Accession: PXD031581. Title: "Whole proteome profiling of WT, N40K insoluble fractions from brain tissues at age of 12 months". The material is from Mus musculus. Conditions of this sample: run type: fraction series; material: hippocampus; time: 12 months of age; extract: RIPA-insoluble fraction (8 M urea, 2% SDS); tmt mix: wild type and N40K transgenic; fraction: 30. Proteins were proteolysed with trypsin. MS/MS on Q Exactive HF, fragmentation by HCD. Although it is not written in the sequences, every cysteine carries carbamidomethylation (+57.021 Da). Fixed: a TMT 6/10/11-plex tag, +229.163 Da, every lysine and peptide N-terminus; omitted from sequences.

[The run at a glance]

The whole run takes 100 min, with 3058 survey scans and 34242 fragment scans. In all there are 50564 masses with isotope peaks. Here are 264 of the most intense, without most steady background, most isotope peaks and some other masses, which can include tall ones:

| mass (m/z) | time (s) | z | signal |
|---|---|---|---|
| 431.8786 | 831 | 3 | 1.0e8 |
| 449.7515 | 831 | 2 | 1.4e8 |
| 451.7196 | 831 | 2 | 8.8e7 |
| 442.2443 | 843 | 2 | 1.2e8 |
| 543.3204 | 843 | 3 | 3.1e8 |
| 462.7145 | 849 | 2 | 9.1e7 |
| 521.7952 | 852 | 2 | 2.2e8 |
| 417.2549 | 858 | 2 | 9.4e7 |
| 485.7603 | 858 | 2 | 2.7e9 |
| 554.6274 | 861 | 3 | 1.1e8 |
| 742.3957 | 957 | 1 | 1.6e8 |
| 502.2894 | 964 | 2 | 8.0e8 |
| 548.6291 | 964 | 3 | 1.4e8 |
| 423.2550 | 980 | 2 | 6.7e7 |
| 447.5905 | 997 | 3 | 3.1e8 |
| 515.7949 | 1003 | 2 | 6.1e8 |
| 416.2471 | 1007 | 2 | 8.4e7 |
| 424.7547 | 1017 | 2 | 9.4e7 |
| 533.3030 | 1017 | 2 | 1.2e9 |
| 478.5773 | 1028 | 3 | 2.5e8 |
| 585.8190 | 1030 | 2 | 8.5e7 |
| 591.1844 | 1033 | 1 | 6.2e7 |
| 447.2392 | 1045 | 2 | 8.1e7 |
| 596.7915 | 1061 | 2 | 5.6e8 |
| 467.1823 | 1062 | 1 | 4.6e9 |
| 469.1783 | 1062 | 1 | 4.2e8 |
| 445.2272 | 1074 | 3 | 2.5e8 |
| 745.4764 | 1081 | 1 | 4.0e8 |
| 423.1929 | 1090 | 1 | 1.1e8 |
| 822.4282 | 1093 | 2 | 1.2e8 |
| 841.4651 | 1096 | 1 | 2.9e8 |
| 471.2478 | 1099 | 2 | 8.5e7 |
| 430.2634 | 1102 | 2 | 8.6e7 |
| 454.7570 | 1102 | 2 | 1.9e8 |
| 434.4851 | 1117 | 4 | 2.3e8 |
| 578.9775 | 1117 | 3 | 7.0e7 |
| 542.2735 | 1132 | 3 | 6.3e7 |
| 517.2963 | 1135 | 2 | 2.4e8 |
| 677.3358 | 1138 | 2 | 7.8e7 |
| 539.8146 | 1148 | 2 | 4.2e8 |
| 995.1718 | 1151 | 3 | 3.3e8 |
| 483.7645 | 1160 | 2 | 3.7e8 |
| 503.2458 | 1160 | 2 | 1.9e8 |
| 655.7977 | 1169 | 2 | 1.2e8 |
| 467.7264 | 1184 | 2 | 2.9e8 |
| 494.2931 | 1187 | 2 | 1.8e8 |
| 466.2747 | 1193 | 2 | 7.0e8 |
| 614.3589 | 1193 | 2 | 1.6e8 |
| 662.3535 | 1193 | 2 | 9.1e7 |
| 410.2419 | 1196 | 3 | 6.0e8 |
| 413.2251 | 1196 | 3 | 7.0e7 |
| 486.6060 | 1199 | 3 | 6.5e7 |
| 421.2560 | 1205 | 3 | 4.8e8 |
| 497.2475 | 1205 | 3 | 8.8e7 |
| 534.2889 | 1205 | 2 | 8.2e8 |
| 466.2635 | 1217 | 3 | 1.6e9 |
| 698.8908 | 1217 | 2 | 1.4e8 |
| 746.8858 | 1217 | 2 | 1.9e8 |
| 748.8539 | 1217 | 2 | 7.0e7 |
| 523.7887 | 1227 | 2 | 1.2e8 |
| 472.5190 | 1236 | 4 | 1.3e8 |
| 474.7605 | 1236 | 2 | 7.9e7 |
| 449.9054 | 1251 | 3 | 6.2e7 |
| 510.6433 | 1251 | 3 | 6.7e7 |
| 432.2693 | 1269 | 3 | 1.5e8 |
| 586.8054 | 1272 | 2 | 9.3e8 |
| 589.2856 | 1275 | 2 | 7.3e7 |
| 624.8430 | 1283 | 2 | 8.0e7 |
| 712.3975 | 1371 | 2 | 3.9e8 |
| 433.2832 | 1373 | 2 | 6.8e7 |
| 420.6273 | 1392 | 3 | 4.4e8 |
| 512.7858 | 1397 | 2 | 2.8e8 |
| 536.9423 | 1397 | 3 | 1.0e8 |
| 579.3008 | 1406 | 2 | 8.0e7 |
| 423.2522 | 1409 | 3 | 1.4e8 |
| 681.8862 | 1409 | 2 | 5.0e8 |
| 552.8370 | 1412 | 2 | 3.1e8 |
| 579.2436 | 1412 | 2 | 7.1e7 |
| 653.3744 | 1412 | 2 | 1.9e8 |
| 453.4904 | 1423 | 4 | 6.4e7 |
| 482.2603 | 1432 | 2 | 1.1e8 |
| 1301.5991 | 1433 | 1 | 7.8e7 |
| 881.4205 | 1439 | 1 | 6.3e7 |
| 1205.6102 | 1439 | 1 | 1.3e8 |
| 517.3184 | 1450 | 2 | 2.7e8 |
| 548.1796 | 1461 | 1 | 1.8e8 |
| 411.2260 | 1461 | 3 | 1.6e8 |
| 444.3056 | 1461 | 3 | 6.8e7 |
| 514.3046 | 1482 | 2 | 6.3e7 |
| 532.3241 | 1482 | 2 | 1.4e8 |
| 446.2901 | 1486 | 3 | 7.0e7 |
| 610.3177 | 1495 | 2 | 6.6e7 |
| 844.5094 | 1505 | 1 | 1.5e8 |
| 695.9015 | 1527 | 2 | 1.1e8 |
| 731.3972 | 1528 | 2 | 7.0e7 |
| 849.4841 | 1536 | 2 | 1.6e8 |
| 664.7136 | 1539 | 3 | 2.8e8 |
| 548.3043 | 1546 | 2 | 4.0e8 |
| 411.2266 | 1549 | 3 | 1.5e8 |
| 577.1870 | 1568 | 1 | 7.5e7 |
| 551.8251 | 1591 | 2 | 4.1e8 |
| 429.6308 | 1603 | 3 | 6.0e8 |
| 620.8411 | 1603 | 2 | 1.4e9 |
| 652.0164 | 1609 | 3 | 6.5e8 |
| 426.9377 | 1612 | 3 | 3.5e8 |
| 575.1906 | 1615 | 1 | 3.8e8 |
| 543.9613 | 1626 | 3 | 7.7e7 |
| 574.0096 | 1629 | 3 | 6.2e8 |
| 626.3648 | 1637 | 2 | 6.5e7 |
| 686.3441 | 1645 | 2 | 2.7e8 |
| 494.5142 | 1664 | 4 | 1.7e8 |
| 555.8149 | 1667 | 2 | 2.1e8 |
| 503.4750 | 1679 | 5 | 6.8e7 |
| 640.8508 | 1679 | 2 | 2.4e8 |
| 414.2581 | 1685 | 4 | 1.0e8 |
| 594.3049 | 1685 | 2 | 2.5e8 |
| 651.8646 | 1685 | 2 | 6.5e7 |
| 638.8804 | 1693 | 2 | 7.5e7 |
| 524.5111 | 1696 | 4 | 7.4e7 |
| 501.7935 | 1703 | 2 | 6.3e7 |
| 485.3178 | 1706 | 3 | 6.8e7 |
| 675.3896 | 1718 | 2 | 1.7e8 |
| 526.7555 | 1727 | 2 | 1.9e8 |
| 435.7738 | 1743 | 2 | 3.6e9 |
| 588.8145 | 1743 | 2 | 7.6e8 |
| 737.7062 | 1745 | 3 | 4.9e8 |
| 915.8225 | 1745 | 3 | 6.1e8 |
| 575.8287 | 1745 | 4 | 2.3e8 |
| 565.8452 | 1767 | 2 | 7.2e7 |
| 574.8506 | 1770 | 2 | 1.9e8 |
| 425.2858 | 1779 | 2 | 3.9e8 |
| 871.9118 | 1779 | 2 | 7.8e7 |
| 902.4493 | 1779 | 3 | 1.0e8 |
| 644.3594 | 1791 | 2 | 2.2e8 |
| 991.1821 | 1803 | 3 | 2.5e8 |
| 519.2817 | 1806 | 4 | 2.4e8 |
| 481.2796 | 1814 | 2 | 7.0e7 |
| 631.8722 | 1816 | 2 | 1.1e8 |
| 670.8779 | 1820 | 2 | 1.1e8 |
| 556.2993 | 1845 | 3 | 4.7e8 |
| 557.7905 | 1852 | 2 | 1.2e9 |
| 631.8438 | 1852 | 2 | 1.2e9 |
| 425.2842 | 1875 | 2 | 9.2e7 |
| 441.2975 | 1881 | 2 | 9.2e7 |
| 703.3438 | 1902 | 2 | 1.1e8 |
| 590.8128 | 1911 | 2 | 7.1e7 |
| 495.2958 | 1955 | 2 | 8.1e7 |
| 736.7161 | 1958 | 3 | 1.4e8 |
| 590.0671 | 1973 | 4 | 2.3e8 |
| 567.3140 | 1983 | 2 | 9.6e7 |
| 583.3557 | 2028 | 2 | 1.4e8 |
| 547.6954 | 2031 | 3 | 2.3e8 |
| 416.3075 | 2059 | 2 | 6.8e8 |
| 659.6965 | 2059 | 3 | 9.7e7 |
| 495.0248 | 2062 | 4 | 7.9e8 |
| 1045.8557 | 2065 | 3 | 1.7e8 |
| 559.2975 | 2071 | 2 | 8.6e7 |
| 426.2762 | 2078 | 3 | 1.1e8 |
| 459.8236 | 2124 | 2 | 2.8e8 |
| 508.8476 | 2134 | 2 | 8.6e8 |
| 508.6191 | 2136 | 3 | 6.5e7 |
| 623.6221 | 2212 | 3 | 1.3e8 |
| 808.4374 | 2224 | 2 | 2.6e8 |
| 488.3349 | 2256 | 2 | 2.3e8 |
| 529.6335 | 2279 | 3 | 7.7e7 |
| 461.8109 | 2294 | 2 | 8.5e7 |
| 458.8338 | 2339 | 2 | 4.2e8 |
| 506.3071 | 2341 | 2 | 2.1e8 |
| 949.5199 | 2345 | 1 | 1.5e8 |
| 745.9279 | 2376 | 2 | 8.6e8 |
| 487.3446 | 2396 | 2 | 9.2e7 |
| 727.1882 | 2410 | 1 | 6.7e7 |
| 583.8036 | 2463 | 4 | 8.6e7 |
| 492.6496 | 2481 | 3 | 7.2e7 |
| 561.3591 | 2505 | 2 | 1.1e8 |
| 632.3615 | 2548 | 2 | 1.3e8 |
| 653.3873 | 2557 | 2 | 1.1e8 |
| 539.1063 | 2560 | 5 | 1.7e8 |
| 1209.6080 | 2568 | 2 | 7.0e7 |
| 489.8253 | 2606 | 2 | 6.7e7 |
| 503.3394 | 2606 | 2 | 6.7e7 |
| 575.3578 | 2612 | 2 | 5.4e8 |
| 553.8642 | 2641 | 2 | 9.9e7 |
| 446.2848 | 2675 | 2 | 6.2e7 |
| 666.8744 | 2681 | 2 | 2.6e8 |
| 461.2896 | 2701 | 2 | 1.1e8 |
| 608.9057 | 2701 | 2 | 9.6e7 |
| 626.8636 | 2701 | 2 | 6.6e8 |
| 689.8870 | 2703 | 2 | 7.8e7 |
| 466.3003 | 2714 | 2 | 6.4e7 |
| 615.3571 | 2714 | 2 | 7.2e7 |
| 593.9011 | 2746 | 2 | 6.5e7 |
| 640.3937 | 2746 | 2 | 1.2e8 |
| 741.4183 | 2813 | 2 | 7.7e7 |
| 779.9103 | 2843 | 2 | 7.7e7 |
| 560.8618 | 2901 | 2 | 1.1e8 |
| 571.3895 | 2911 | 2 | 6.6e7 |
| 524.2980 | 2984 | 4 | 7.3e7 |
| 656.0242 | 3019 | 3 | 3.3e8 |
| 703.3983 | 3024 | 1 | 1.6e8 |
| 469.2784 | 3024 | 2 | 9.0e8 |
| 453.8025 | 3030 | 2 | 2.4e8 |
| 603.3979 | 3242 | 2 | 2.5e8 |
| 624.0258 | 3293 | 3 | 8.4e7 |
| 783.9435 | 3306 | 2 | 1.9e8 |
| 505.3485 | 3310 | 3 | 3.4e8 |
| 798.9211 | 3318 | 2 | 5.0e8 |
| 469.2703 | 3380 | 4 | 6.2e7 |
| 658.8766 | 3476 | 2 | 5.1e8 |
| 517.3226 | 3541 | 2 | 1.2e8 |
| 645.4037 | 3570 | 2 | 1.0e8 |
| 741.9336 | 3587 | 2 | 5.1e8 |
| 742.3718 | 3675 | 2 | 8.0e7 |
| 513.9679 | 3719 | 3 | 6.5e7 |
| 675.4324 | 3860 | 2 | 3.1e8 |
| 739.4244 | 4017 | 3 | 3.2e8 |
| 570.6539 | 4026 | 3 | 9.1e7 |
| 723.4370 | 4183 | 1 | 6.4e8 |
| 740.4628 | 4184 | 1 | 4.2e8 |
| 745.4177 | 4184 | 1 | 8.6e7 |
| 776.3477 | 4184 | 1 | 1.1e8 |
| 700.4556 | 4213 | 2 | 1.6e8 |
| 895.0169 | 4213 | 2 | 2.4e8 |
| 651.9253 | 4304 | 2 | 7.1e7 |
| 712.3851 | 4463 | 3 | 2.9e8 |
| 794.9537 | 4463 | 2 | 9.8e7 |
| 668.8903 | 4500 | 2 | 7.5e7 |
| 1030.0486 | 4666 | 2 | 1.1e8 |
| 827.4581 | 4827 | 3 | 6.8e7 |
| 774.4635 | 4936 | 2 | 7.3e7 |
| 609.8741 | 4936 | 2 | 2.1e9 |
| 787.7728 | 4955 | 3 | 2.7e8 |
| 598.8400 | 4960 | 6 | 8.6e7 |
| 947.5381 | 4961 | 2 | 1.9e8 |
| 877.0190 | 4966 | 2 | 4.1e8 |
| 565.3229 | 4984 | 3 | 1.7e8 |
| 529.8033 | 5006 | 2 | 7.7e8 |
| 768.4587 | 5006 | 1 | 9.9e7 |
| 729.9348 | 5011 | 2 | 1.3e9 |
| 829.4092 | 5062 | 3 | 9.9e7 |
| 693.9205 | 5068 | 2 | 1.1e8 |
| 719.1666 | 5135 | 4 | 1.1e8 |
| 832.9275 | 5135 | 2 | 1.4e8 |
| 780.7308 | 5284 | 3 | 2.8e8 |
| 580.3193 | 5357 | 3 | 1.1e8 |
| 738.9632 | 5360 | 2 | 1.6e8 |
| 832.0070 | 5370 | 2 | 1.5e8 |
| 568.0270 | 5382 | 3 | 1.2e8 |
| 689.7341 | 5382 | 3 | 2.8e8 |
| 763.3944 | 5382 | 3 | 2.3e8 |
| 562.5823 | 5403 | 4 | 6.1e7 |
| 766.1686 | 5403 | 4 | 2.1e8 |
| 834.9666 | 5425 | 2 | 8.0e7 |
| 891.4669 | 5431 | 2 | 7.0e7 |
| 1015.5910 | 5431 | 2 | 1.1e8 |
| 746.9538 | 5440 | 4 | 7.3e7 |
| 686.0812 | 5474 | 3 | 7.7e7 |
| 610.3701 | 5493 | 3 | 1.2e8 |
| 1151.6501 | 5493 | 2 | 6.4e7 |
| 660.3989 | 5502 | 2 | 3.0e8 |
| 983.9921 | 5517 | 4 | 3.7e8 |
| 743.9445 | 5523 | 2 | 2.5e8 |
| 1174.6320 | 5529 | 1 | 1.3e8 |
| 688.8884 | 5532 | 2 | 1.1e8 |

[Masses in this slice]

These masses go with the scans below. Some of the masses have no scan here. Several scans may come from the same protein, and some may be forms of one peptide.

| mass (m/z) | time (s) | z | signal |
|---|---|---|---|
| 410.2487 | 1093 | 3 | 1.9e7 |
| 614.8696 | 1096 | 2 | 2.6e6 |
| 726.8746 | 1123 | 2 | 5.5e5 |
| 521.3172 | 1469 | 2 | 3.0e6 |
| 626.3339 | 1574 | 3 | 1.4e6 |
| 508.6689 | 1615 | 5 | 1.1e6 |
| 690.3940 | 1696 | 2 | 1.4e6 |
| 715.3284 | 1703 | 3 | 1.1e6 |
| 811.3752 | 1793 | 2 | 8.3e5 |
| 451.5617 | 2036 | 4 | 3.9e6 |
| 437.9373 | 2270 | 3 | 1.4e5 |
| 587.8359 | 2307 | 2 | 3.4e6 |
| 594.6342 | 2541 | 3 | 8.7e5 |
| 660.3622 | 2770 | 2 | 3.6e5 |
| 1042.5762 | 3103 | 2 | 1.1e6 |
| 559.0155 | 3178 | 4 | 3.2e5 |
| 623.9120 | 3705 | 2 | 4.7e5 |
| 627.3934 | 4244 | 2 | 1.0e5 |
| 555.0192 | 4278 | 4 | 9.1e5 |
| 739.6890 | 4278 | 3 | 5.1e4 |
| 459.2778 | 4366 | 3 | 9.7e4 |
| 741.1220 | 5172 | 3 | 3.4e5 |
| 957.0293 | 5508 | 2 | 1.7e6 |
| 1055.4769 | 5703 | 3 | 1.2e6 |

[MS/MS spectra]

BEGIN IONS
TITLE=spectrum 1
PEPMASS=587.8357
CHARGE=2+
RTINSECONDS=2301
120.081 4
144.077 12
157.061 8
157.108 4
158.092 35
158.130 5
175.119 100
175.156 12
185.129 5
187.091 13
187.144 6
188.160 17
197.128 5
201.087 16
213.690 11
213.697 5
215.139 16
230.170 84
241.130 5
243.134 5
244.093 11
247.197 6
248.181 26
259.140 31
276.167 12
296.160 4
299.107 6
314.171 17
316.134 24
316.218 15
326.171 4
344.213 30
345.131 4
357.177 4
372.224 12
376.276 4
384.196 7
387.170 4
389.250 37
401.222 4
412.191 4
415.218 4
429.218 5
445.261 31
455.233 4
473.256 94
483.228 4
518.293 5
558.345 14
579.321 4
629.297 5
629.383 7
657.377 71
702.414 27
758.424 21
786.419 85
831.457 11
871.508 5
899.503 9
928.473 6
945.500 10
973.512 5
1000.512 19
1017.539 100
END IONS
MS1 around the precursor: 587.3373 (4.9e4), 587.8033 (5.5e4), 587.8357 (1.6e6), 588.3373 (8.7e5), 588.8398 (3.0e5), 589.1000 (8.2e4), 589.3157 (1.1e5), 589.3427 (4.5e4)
Fragment matches:
y1	175.119
y2	276.167
y3	389.250
y4	518.293
y6	702.414
y7	831.457
b1	344.213
b2	473.256
b4	657.377
b5	786.419
b6	899.503
y1-H2O	157.108
y1-NH3	158.092
y2-NH3	259.140
y3-NH3	372.224
a1	316.218
a2	445.261
a3	558.345
a4	629.383
a5	758.424
a6	871.508
p-NH3(2+)	579.321
internal-IA	185.129
internal-LT-CO	187.144
internal-LT-H2O	197.128
internal-AE	201.087
internal-LT	215.139
internal-EI	243.134
internal-EIA-H2O	296.160
internal-EIA	314.171
internal-AELT	415.218
cleaved tag	230.170
Proposed sequence: NEIAELTR - 0.99
Protein: Keratin, type II cytoskeletal 79 (Krt79, Q8VED5) (or a close relative), a common contaminant

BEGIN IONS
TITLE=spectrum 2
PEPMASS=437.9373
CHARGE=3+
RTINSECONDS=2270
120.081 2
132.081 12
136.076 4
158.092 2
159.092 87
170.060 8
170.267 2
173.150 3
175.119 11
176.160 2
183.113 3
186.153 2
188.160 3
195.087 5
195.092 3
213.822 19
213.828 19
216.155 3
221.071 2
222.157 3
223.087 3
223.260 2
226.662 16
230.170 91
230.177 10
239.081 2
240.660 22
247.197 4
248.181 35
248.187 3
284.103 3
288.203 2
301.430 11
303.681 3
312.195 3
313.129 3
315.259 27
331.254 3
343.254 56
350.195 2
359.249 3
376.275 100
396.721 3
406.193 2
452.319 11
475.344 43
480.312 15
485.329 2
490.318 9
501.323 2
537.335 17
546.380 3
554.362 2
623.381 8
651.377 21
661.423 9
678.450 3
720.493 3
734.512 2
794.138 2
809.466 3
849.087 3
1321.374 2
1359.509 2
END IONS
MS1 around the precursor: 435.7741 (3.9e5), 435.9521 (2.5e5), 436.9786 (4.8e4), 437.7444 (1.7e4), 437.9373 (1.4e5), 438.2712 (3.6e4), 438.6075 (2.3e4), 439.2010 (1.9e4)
Fragment matches:
y1	376.275
y2	475.344
y3	661.423
b1	343.254
b2	480.312
b2(2+)	240.660
b3	537.335
b4	651.377
y1-NH3	359.249
a1	315.259
a2	452.319
a4	623.381
internal-HG	195.087
Imm-W	159.092
cleaved tag	230.170
Proposed sequence: LHGNWVK - 0.98
Protein: Phosphatidylinositol glycan anchor biosynthesis, class G (Pigg, D3Z3Y1)

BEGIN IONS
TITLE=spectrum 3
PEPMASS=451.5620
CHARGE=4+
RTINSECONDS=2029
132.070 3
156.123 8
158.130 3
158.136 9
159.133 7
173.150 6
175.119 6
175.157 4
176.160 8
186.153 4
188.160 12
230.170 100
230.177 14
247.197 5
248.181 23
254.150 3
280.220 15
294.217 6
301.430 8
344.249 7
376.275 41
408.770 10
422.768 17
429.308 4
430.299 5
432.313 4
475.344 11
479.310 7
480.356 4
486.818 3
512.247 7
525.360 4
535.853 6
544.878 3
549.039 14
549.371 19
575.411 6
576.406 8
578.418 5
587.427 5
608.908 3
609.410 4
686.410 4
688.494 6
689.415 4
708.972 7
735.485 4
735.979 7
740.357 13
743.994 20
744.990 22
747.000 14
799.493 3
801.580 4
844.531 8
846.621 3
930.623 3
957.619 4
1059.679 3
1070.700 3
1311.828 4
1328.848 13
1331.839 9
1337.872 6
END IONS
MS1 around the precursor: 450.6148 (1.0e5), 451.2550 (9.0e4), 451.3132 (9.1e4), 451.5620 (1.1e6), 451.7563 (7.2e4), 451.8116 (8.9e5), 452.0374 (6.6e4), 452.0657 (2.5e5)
Fragment matches:
y1	376.275
y3	846.621
y4(2+)	480.356
y5(2+)	544.878
y6(2+)	608.908
b1	587.427
b1(2+)	294.217
b3	844.531
b3(2+)	422.768
b4	957.619
b4(2+)	479.310
b5	1070.700
b5(2+)	535.853
cleaved tag	230.170
y6(2+) iso1	609.410
Proposed sequence: KQEIIKK - 0.60; else KQEILKK - 0.40
I/L variants: identical fragment masses.
Protein: Nuclear migration protein nudC (Nudc, O35685) (or a close relative)

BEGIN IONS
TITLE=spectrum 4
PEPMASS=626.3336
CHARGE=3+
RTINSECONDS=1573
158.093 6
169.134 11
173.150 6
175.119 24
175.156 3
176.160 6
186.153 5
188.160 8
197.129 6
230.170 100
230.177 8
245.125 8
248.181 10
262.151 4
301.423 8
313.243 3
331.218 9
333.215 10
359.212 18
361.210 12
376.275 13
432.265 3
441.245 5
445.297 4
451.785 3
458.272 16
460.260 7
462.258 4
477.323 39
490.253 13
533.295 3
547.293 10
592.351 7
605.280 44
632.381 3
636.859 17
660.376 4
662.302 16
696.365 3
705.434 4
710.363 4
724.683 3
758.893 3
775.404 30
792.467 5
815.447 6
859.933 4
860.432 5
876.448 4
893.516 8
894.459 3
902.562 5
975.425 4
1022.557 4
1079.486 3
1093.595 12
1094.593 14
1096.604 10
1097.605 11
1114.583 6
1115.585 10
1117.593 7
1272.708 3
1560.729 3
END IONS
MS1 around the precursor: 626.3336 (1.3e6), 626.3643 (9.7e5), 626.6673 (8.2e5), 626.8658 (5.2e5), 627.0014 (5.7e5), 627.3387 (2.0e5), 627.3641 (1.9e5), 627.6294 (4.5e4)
Fragment matches:
y1	175.119
y2	262.151
y4	458.272
y6	902.562
y6(2+)	451.785
y10	1272.708
y10(2+)	636.859
b1	361.210
b2	490.253
b3	605.280
b4	662.302
b7	975.425
b9(2+)	710.363
b10(2+)	758.893
y1-NH3	158.093
y2-NH3	245.125
y4-NH3	441.245
a1	333.215
a2	462.258
cleaved tag	230.170
Proposed sequence: MEN[Deamidated]GPSESKPVSR - 0.99
Protein: DmX-like protein 2 (Dmxl2, Q8BPN8)

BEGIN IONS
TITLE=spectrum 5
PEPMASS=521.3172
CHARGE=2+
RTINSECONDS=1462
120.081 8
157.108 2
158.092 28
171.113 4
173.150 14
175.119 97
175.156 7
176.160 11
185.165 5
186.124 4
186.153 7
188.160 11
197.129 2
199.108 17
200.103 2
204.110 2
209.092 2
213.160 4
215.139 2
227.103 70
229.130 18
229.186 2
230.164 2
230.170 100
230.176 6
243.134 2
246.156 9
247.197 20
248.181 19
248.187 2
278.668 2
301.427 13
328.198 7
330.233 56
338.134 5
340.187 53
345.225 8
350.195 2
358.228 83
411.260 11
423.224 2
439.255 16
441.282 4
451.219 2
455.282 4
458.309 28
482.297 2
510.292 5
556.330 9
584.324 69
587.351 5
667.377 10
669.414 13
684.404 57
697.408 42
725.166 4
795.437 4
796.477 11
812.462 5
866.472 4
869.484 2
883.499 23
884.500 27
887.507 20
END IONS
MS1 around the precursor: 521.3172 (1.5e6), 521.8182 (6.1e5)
Fragment matches:
y1	175.119
y2	246.156
y3	345.225
y4	458.309
y5	587.351
y6	684.404
b1	358.228
b2	455.282
b3	584.324
b4	697.408
b5	796.477
y1-H2O	157.108
y1-NH3	158.092
y2-NH3	229.130
y3-NH3	328.198
y4-NH3	441.282
y6-NH3	667.377
a1	330.233
a3	556.330
a4	669.414
internal-VA	171.113
internal-IV-CO	185.165
internal-PE-CO	199.108
internal-PE-H2O	209.092
internal-IV	213.160
internal-EI-CO	215.139
internal-PE	227.103
internal-EI	243.134
internal-PEI	340.187
internal-PEIV	439.255
internal-PEIVA	510.292
cleaved tag	230.170
Proposed sequence: QPEIVAR - 0.99
Protein: Cholesterol 24-hydroxylase (Cyp46a1, Q9WVK8)

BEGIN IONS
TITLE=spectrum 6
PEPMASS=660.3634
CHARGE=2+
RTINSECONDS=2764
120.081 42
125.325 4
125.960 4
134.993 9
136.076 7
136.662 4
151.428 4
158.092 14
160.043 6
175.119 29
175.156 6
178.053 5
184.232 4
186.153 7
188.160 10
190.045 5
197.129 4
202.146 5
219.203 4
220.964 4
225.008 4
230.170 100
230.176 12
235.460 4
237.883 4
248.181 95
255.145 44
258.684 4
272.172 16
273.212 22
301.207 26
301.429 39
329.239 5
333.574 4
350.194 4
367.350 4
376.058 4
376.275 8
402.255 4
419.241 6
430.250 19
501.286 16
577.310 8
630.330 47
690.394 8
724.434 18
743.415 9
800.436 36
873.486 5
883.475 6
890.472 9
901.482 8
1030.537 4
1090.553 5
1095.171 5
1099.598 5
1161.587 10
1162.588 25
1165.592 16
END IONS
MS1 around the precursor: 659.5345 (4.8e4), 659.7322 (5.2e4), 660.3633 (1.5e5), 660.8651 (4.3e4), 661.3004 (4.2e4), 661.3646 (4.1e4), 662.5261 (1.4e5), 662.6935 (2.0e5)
Fragment matches:
y1	175.119
y2	272.172
y3	419.241
y5	577.310
y6	690.394
y8	890.472
b1	301.207
b2	430.250
b3	501.286
b4	630.330
b5	743.415
b6	800.436
b7	901.482
y1-NH3	158.092
y2-NH3	255.145
b7-H2O	883.475
b8-H2O	1030.537
a1	273.212
a2	402.255
a7	873.486
Imm-F	120.081
cleaved tag	230.170
Proposed sequence: AEAELGTFPR - 0.99
Protein: Biogenesis of lysosome-related organelles complex 1 subunit 4 (Bloc1s4, Q8VED2)

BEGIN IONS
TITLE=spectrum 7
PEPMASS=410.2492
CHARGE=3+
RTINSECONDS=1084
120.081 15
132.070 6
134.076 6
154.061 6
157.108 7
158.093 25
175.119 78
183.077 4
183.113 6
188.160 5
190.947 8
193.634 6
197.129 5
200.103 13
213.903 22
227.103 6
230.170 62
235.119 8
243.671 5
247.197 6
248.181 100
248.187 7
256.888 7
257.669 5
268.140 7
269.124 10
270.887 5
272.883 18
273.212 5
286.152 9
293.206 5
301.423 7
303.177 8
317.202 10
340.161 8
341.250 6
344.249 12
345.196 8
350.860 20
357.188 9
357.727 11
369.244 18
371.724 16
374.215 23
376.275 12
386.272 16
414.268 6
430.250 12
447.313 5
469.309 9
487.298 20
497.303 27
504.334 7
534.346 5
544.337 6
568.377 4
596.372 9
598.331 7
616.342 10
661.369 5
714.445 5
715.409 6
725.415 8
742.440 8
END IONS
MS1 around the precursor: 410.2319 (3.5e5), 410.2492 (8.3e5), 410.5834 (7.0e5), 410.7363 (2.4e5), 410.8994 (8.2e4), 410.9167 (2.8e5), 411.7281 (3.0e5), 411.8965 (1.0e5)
Fragment matches:
y1	175.119
y2	303.177
y3	374.215
y4	487.298
y5	616.342
y6	715.409
b1	386.272
b2(2+)	257.669
b4	742.440
b4(2+)	371.724
y1-H2O	157.108
y1-NH3	158.093
y2-NH3	286.152
y3-NH3	357.188
y5-H2O	598.331
b2-NH3	497.303
b3-NH3	596.372
b4-NH3	725.415
a4	714.445
cleaved tag	230.170
Proposed sequence: RQVEIAQR - 0.99
Protein: Argininosuccinate synthase (Ass1, P16460)

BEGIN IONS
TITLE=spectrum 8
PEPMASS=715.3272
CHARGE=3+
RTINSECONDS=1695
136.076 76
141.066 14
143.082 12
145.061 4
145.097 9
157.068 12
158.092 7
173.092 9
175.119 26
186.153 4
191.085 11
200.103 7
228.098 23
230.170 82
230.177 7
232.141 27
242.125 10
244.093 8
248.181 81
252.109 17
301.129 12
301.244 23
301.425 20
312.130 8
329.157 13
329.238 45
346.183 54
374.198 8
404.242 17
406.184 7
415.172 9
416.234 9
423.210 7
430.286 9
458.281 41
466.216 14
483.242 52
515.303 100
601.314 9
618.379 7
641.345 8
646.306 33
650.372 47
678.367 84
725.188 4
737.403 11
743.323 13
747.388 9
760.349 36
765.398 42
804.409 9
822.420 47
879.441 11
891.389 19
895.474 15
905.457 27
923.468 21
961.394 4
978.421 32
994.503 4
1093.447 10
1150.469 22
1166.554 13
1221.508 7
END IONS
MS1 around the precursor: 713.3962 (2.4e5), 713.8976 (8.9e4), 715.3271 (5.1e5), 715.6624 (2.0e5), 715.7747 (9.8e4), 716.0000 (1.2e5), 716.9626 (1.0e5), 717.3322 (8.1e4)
Fragment matches:
y1	175.119
y2	232.141
y3	346.183
y4	483.242
y4(2+)	242.125
y5	646.306
y6	760.349
y7	891.389
y8	978.421
y9	1093.447
y10	1150.469
y11	1221.508
b1	329.238
b2	458.281
b3	515.303
b4	678.367
b5	765.398
b6	822.420
b7	923.468
b8	994.503
b10	1166.554
y1-NH3	158.092
y3-NH3	329.157
y4-NH3	466.216
y6-NH3	743.323
y8-NH3	961.394
b5-H2O	747.388
b6-H2O	804.409
b7-H2O	905.457
a1	301.244
a2	430.286
a4	650.372
a5	737.403
a7	895.474
internal-SG	145.061
internal-TA-CO	145.097
internal-TA	173.092
internal-AGD	244.093
internal-HN	252.109
internal-YH	301.129
internal-NYH	415.172
Imm-Y	136.076
cleaved tag	230.170
Proposed sequence: VEGYSGTAGDSMNYHNGR - 0.99
Protein: Tenascin (Tnc, Q80YX1)

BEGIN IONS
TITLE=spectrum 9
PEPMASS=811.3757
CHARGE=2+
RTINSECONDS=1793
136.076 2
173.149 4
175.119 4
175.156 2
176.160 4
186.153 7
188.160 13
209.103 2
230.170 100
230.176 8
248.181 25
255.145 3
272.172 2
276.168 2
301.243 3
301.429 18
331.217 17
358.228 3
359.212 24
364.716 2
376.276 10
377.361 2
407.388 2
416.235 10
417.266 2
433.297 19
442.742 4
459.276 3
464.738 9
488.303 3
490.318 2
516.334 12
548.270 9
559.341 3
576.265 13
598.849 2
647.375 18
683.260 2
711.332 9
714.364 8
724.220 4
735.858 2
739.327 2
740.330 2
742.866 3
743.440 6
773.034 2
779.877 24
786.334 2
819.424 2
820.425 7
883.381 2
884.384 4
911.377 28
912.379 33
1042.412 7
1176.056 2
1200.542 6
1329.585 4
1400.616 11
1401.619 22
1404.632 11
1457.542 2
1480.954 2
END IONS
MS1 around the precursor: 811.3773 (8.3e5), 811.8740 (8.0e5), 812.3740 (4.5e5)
Fragment matches:
y1	376.276
y2	433.297
b1	359.212
b2	416.235
b3	576.265
b4	739.327
b6	911.377
b7	1042.412
y3-CH4SO	516.334
y4-CH4SO	647.375
y6-CH4SO	819.424
a1	331.217
a3	548.270
a4	711.332
a6	883.381
Imm-Y	136.076
cleaved tag	230.170
Proposed sequence: EGCYGDMM[Oxidation]GK - 0.95
Protein: Versican core protein (Vcan, Q62059)

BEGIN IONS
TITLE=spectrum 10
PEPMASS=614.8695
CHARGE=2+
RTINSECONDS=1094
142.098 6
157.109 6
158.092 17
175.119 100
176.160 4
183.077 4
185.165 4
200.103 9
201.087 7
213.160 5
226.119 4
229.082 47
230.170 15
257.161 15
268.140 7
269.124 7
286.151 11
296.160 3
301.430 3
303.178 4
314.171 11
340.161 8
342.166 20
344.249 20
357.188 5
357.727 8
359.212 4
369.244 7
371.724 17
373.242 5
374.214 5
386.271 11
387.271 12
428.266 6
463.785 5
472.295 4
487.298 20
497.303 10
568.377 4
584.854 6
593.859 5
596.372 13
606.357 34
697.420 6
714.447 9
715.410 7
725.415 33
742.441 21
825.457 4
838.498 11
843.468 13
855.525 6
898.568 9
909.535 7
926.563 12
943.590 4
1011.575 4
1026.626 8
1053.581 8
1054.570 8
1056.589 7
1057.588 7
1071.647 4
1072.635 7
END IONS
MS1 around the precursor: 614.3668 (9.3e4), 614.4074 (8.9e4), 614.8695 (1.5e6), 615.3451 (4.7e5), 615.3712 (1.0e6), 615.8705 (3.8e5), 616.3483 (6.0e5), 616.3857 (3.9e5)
Same neutral mass as scan 7, at another charge and at about the same time. Shared peaks include scan 7's b1, b4, b4(2+), y1, y2, y3, y4 and y6.
Fragment matches:
y1	175.119
y2	303.178
y3	374.214
y4	487.298
y6	715.410
y7	843.468
b1	386.271
b4	742.441
b4(2+)	371.724
b5	855.525
b5(2+)	428.266
b6	926.563
b6(2+)	463.785
y1-H2O	157.109
y1-NH3	158.092
y2-NH3	286.151
y3-NH3	357.188
y7-H2O	825.457
b2-NH3	497.303
b3-NH3	596.372
b4-NH3	725.415
b5-NH3	838.498
b6-NH3	909.535
a4	714.447
a6	898.568
p-NH3(2+)	606.357
internal-AQ	200.103
internal-EIA-H2O	296.160
internal-EIA	314.171
cleaved tag	230.170
Proposed sequence: RQVEIAQR - 0.99
Protein: Argininosuccinate synthase (Ass1, P16460)

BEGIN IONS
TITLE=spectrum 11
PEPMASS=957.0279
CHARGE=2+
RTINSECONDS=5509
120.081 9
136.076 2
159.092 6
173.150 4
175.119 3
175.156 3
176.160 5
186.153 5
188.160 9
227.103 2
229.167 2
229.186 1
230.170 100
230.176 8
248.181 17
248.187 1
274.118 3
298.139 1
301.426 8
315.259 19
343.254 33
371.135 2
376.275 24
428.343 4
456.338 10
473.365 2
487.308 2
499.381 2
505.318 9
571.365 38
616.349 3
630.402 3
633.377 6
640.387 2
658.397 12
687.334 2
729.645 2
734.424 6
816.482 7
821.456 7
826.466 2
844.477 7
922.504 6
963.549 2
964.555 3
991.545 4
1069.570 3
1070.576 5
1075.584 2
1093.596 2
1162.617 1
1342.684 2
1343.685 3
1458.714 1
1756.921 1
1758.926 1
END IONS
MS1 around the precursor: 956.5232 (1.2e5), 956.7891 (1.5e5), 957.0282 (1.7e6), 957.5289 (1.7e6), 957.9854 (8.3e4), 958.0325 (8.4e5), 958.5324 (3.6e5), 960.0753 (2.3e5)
Fragment matches:
y1	376.275
y2	505.318
y3	633.377
y4	734.424
y5	821.456
y6	922.504
y7	1069.570
y9	1342.684
b1	343.254
b2	456.338
b3	571.365
b4	658.397
b5	844.477
b6	991.545
y2-H2O	487.308
y3-NH3	616.349
b4-H2O	640.387
b5-H2O	826.466
a1	315.259
a2	428.343
a4	630.402
a5	816.482
a6	963.549
internal-SW	274.118
Imm-F	120.081
Imm-W	159.092
cleaved tag	230.170
a6 iso1	964.555
Proposed sequence: LLDSWFTSTQEK - 0.99
Protein: Protein jagunal homolog 1 (Jagn1, Q5XKN4)

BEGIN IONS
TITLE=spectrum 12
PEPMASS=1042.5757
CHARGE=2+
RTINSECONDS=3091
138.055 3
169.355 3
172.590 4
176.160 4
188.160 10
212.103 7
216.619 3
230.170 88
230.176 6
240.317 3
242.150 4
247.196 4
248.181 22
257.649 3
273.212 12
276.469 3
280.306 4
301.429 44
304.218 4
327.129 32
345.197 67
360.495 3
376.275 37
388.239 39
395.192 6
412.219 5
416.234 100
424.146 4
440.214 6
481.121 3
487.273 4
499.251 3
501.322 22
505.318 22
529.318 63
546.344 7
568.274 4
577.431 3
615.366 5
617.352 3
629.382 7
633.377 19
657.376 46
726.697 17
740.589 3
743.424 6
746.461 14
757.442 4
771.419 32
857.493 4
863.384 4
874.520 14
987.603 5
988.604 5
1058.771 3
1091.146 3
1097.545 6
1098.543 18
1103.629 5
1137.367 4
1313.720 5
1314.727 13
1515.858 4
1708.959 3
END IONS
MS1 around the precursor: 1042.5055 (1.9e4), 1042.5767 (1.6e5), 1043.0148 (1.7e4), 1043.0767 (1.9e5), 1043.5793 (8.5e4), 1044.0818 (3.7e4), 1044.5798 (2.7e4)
Fragment matches:
y1	376.275
y2	505.318
y3	633.377
y4	746.461
y5	874.520
y6	987.603
y9	1313.720
b1	345.197
b2	416.234
b3	529.318
b4	657.376
b5	771.419
b8	1097.545
y3-H2O	615.366
y5-NH3	857.493
a2	388.239
a3	501.322
a4	629.382
a5	743.424
internal-NP	212.103
internal-IQ	242.150
internal-PND	327.129
internal-PNDI	440.214
internal-QLQE	499.251
internal-PNDIQ	568.274
cleaved tag	230.170
y6 iso1	988.604
Proposed sequence: DAIQNPNDIQLQEK - 0.99
Protein: CYFIP-related Rac1 interactor A (Cyria, Q8BHZ0)

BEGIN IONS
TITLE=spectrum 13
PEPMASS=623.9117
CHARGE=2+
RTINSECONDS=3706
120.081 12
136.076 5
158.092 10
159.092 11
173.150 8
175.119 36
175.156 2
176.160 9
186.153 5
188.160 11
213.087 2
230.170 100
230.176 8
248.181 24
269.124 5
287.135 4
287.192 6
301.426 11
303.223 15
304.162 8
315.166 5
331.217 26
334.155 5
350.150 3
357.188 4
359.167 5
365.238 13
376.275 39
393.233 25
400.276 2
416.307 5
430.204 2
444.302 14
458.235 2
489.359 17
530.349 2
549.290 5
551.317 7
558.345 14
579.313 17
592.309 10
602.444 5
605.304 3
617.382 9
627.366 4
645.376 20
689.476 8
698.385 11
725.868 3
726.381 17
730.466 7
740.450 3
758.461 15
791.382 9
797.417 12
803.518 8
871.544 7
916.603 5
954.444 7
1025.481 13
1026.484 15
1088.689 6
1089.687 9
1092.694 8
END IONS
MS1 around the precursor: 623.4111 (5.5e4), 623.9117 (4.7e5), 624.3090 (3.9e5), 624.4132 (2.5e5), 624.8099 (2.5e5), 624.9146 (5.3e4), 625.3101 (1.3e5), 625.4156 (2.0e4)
Fragment matches:
y1	376.275
y2	489.359
y3	602.444
y4	689.476
y5	803.518
y6	916.603
b1	331.217
b2	444.302
b3	558.345
b4	645.376
b5	758.461
b6	871.544
b4-H2O	627.366
b5-H2O	740.450
a1	303.223
a2	416.307
a3	530.349
a4	617.382
a5	730.466
internal-LNS	315.166
cleaved tag	230.170
Proposed sequence: TLNSLIK - 0.80; else TINSLIK - 0.20
I/L variants: identical fragment masses.
Protein: eIF-2-alpha kinase GCN2 (Eif2ak4, Q9QZ05) (or a close relative)

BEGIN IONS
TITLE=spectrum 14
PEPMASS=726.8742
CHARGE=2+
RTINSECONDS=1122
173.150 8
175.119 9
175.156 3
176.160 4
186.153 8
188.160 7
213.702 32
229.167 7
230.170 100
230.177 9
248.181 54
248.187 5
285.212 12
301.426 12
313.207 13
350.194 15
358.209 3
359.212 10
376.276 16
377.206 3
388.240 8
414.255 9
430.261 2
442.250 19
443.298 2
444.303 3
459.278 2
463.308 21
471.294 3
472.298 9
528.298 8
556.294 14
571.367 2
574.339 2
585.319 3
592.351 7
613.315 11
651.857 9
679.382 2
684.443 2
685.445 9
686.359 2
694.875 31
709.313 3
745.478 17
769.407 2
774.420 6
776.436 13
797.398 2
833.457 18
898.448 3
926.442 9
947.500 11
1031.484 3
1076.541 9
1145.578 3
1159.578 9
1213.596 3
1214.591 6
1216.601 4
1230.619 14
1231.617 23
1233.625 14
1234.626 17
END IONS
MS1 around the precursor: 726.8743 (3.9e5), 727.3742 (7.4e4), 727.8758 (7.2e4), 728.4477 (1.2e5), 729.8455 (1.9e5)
Fragment matches:
y1	376.276
y2	463.308
y3	592.351
y4	679.382
y5	776.436
y6	833.457
y7	947.500
y8	1076.541
b1	377.206
y3-H2O	574.339
b2-CH4SO	442.250
b3-CH4SO	556.294
b4-CH4SO	613.315
b6-CH4SO	797.398
b7-CH4SO	926.442
p-CH4SO(2+)	694.875
cleaved tag	230.170
Proposed sequence: M[Oxidation]ENGPSESK - 0.90
Protein: DmX-like protein 2 (Dmxl2, Q8BPN8)

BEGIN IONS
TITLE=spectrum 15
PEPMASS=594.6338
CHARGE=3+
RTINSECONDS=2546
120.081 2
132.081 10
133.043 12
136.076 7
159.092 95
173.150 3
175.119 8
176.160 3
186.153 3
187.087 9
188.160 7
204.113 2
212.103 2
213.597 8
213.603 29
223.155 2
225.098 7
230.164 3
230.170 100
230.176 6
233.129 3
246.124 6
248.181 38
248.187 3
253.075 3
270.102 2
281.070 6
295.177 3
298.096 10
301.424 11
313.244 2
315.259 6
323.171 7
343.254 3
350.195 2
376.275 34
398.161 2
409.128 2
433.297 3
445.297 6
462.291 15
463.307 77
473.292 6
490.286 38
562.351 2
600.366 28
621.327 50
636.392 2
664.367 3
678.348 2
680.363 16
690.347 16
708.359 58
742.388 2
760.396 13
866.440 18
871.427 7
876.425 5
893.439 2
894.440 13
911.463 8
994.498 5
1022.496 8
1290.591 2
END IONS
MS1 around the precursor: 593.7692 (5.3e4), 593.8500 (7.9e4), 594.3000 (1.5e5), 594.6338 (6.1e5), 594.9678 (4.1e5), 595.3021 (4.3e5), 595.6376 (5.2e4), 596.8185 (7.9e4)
Fragment matches:
y1	376.275
y2	463.307
y3	600.366
y4	760.396
b2	490.286
b3	621.327
b4	708.359
b5	894.440
b6	1022.496
y2-H2O	445.297
y2-H2O(2+)	223.155
y4-H2O	742.388
y5-NH3	871.427
b4-H2O	690.347
b5-H2O	876.425
a2	462.291
a4	680.363
a5	866.440
a6	994.498
internal-HS	225.098
internal-CH-CO	270.102
internal-CH	298.096
Imm-C(cam)	133.043
Imm-Y	136.076
Imm-W	159.092
cleaved tag	230.170
Proposed sequence: PYMSWQCHSK - 0.99
Protein: DmX-like protein 2 (Dmxl2, Q8BPN8)

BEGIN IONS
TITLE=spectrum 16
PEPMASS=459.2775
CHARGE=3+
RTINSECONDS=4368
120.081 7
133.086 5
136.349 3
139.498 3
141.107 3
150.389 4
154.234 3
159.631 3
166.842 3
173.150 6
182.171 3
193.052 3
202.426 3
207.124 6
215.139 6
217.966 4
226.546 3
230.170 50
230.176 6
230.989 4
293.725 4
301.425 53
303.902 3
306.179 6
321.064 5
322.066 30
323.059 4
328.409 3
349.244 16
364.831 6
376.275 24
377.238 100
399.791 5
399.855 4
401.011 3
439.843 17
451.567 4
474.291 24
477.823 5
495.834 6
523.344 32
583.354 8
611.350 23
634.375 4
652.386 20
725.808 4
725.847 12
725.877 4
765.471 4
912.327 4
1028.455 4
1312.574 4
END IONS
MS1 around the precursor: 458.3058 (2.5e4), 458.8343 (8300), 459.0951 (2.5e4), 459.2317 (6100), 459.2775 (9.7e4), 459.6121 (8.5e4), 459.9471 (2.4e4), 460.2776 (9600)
Fragment matches:
y1	376.275
y2	523.344
y3	652.386
y4	765.471
b1	377.238
b2	474.291
b3	611.350
b3(2+)	306.179
y3-H2O	634.375
a1	349.244
a3	583.354
Imm-F	120.081
cleaved tag	230.170
Proposed sequence: FPHLEFK - 0.99
Protein: Porphobilinogen deaminase (Hmbs, P22907)

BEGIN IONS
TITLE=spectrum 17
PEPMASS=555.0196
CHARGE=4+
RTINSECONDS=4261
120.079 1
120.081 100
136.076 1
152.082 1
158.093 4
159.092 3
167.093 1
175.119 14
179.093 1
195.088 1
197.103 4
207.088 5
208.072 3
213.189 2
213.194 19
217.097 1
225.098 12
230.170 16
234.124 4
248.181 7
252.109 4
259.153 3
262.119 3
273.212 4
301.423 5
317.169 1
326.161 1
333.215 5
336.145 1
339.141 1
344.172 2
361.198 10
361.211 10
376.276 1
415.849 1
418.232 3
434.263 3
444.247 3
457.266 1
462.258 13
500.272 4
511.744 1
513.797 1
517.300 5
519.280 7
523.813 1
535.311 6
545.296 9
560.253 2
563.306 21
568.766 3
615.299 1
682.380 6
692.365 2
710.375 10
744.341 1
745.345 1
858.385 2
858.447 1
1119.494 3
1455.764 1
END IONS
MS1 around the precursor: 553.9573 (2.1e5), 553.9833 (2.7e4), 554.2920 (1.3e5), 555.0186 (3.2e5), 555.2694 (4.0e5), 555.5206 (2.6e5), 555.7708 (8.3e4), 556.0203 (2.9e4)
Fragment matches:
y1	175.119
y2	361.198
y3	517.300
y3(2+)	259.153
y7(2+)	511.744
y8(2+)	568.766
b1	361.211
b2	462.258
b3	563.306
b4	710.375
y1-NH3	158.093
y2-NH3	344.172
y3-NH3	500.272
y4-NH3	615.299
y5-NH3	744.341
y6-NH3	858.385
y8-NH3	1119.494
y8-NH3(2+)	560.253
y11-H2O(2+)	745.345
b2-H2O	444.247
b3-H2O	545.296
b4-H2O	692.365
a1	333.215
a2	434.263
a3	535.311
a4	682.380
internal-SH-CO	197.103
internal-SH-H2O	207.088
internal-SH	225.098
internal-NF-CO	234.124
internal-HN	252.109
internal-NF	262.119
internal-SHN	339.141
Imm-F	120.081
Imm-W	159.092
cleaved tag	230.170
Proposed sequence: MTTFFSHNFNEDRWR - 0.99
Protein: DmX-like protein 2 (Dmxl2, Q8BPN8)

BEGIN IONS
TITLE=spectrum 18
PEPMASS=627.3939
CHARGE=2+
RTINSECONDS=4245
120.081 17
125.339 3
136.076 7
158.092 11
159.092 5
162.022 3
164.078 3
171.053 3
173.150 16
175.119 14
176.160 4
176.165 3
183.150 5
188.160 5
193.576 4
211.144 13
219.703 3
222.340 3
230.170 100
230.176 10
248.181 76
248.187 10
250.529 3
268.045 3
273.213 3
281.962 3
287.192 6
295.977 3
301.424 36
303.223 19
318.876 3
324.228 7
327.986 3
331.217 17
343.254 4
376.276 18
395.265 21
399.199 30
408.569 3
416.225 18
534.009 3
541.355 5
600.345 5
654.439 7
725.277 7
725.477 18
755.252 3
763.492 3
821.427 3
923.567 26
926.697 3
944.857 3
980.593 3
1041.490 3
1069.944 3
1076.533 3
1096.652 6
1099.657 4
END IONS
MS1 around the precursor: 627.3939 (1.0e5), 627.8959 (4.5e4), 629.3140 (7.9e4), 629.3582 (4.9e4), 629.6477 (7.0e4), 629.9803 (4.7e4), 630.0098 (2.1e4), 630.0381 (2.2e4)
Fragment matches:
y1	175.119
y4	416.225
y6	600.345
y9	923.567
b1	331.217
b3	541.355
b4	654.439
b5	725.477
y1-NH3	158.092
y4-NH3	399.199
a1	303.223
internal-PLL	324.228
internal-PLLA	395.265
cleaved tag	230.170
Proposed sequence: TPLLALPGSR - 0.99
Protein: Fibrosin-like 1 (Fbrsl1, A0A571BFB2)

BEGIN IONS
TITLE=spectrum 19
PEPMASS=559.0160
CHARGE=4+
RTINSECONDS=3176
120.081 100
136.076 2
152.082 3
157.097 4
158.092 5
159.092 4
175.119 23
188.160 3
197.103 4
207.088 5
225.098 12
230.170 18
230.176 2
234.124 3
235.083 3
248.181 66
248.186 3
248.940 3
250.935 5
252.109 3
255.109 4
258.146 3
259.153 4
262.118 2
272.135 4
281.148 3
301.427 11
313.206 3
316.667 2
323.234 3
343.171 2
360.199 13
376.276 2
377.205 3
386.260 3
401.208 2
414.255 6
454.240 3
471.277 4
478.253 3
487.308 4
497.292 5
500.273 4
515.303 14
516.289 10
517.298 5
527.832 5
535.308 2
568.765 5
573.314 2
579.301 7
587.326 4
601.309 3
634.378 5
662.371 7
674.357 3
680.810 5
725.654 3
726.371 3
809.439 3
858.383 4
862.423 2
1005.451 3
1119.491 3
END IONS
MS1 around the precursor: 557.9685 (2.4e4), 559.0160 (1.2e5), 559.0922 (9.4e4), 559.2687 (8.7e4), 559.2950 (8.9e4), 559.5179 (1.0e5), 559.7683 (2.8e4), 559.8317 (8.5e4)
Compared with scan 17, this peptide measures about 15.99 Da heavier. Recurring here: that scan's y1, y3, y3(2+) and y8(2+). Shifted by that mass: that scan's b1 to 377.205, b2 to 478.253, b3 to 579.301, b4 to 726.371.
Fragment matches:
y1	175.119
y3	517.298
y3(2+)	259.153
y4(2+)	316.667
y8(2+)	568.765
y10(2+)	680.810
b1	377.205
b2	478.253
b3	579.301
b4	726.371
y1-NH3	158.092
y3-NH3	500.273
y6-NH3	858.383
y7-NH3	1005.451
y8-NH3	1119.491
b2-CH4SO	414.255
b3-CH4SO	515.303
b4-CH4SO	662.371
b5-CH4SO	809.439
Imm-F	120.081
Imm-W	159.092
cleaved tag	230.170
Proposed sequence: M[Oxidation]TTFFSHNFNEDRWR - 0.99
Protein: DmX-like protein 2 (Dmxl2, Q8BPN8)

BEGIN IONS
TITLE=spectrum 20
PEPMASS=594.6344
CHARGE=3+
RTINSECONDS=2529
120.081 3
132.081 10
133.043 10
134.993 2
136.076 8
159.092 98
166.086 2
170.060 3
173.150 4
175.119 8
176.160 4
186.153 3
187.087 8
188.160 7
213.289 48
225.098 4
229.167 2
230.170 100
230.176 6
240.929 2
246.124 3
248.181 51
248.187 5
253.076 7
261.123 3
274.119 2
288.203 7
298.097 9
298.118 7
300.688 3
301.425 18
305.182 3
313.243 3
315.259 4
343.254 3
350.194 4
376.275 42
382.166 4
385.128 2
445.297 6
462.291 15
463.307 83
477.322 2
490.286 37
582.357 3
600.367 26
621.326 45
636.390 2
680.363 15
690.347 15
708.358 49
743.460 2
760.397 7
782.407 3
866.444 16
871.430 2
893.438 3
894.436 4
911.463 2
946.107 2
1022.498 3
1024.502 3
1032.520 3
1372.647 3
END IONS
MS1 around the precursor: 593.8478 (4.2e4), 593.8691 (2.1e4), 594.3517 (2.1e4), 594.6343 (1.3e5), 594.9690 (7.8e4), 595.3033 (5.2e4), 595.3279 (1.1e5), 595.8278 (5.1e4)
The same precursor as scan 15 and at about the same time. Shared peaks include scan 15's b3, b4, b5, b6, y1, y2, y3 and y4.
Fragment matches:
y1	376.275
y2	463.307
y3	600.367
y3(2+)	300.688
y4	760.397
b2	490.286
b3	621.326
b4	708.358
b5	894.436
b6	1022.498
y2-H2O	445.297
y3-H2O	582.357
y5-NH3	871.430
b4-H2O	690.347
a2	462.291
a4	680.363
a5	866.444
internal-HS	225.098
internal-SW-CO	246.124
internal-SW	274.119
internal-CH	298.097
internal-CHS	385.128
Imm-C(cam)	133.043
Imm-Y	136.076
Imm-W	159.092
cleaved tag	230.170
Proposed sequence: PYMSWQCHSK - 0.99
Protein: DmX-like protein 2 (Dmxl2, Q8BPN8)

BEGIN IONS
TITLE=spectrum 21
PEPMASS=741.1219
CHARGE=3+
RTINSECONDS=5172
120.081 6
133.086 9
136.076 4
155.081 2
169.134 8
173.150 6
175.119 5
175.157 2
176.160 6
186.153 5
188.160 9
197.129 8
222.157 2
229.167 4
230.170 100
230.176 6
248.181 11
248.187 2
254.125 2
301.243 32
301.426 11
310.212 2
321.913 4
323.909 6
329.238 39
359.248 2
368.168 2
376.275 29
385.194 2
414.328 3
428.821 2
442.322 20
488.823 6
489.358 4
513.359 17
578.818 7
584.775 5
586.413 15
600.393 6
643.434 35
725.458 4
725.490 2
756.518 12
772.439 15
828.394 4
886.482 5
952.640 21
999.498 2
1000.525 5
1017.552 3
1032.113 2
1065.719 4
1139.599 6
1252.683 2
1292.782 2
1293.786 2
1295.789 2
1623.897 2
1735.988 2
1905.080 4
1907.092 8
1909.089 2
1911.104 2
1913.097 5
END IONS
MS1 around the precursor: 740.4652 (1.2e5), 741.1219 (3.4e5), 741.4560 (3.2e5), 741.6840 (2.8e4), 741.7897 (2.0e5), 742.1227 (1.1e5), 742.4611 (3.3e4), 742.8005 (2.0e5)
Fragment matches:
y1	376.275
y2	489.358
y3	586.413
y4	643.434
y5	756.518
y7	952.640
y8	1065.719
y11(2+)	725.458
b1	329.238
b2	442.322
b3	513.359
b4	600.393
b6	772.439
b7	886.482
b8	1000.525
b9(2+)	578.818
y1-NH3	359.248
b9-NH3	1139.599
b10-NH3	1252.683
a1	301.243
a2	414.328
internal-GP	155.081
internal-PV-CO	169.134
internal-PV	197.129
internal-IPV	310.212
internal-NNR	385.194
cleaved tag	230.170
Proposed sequence: VLASGDNNRIPVIGPLK - 0.99
Protein: Lysosomal phospholipase A and acyltransferase (Pla2g15, Q8VEB4)

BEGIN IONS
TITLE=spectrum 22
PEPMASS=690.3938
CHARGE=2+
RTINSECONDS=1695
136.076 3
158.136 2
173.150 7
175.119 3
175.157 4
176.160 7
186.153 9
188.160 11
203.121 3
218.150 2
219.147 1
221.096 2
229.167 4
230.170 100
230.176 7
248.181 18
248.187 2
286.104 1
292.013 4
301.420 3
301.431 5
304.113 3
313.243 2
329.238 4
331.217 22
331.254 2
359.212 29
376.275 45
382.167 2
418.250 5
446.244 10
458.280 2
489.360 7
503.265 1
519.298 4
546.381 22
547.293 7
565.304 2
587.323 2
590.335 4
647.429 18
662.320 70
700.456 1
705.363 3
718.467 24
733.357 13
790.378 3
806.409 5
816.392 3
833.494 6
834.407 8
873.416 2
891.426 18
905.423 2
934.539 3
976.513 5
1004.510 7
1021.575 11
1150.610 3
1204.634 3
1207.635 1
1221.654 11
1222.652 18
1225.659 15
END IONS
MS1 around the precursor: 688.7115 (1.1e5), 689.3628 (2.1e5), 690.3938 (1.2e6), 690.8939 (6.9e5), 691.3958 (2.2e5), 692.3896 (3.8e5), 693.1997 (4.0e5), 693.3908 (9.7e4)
Fragment matches:
y1	376.275
y2	489.360
y3	546.381
y4	647.429
y5	718.467
y6	833.494
y7	934.539
y8	1021.575
b1	359.212
b2	446.244
b3	547.293
b4	662.320
b5	733.357
b6	834.407
b7	891.426
b8	1004.510
y5-H2O	700.456
b6-H2O	816.392
b7-H2O	873.416
a1	331.217
a2	418.250
a3	519.298
a5	705.363
a6	806.409
a8	976.513
internal-STD-H2O	286.104
internal-STD	304.113
cleaved tag	230.170
Proposed sequence: ESTDATGLK - 0.99
Protein: DDHD domain containing 1 (Ddhd1, F8WIJ5)

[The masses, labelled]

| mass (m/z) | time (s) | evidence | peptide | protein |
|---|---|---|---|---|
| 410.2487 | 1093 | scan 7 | RQVEIAQR | Ass1 |
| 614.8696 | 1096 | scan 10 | RQVEIAQR | Ass1 |
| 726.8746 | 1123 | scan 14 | M[Oxidation]ENGPSESK | Dmxl2 |
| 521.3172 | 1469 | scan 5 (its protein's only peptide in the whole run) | QPEIVAR | Cyp46a1 (rests on one peptide) |
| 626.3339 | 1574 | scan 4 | MEN[Deamidated]GPSESKPVSR | Dmxl2 |
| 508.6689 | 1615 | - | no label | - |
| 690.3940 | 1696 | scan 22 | ESTDATGLK | Ddhd1 |
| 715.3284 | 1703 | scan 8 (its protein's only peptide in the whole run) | VEGYSGTAGDSMNYHNGR | Tnc (rests on one peptide) |
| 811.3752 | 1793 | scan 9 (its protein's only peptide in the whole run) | EGCYGDMM[Oxidation]GK | Vcan (rests on one peptide) |
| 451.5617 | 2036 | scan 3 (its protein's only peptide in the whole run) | KQEIIKK (I or L uncertain) | Nudc (or a close relative) (rests on one peptide) |
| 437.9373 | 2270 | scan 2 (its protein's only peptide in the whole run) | LHGNWVK | Pigg (rests on one peptide) |
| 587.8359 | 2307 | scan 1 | NEIAELTR | Krt79 (or a close relative), a contaminant |
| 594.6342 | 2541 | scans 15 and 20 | PYMSWQCHSK | Dmxl2 |
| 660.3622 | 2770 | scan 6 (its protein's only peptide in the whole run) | AEAELGTFPR | Bloc1s4 (rests on one peptide) |
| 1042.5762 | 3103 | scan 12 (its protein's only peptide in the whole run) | DAIQNPNDIQLQEK | Cyria (rests on one peptide) |
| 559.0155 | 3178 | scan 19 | M[Oxidation]TTFFSHNFNEDRWR | Dmxl2 |
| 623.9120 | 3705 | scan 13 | TLNSLIK (I or L uncertain) | Eif2ak4 (or a close relative) |
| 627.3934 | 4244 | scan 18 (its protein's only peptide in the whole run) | TPLLALPGSR | Fbrsl1 (rests on one peptide) |
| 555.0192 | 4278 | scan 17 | MTTFFSHNFNEDRWR | Dmxl2 |
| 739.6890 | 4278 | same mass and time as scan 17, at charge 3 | MTTFFSHNFNEDRWR | Dmxl2 |
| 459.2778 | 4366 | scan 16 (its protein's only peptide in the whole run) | FPHLEFK | Hmbs (rests on one peptide) |
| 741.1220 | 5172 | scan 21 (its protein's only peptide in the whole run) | VLASGDNNRIPVIGPLK | Pla2g15 (rests on one peptide) |
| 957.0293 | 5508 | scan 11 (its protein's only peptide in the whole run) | LLDSWFTSTQEK | Jagn1 (rests on one peptide) |
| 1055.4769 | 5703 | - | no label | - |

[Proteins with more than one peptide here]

- Scans 4, 14, 15, 17, 19 and 20: 4 peptides of DmX-like protein 2 (Dmxl2, Q8BPN8). These scans cover residues 1690-1704, 1930-1942 and 2840-2849 of its 3032 residues.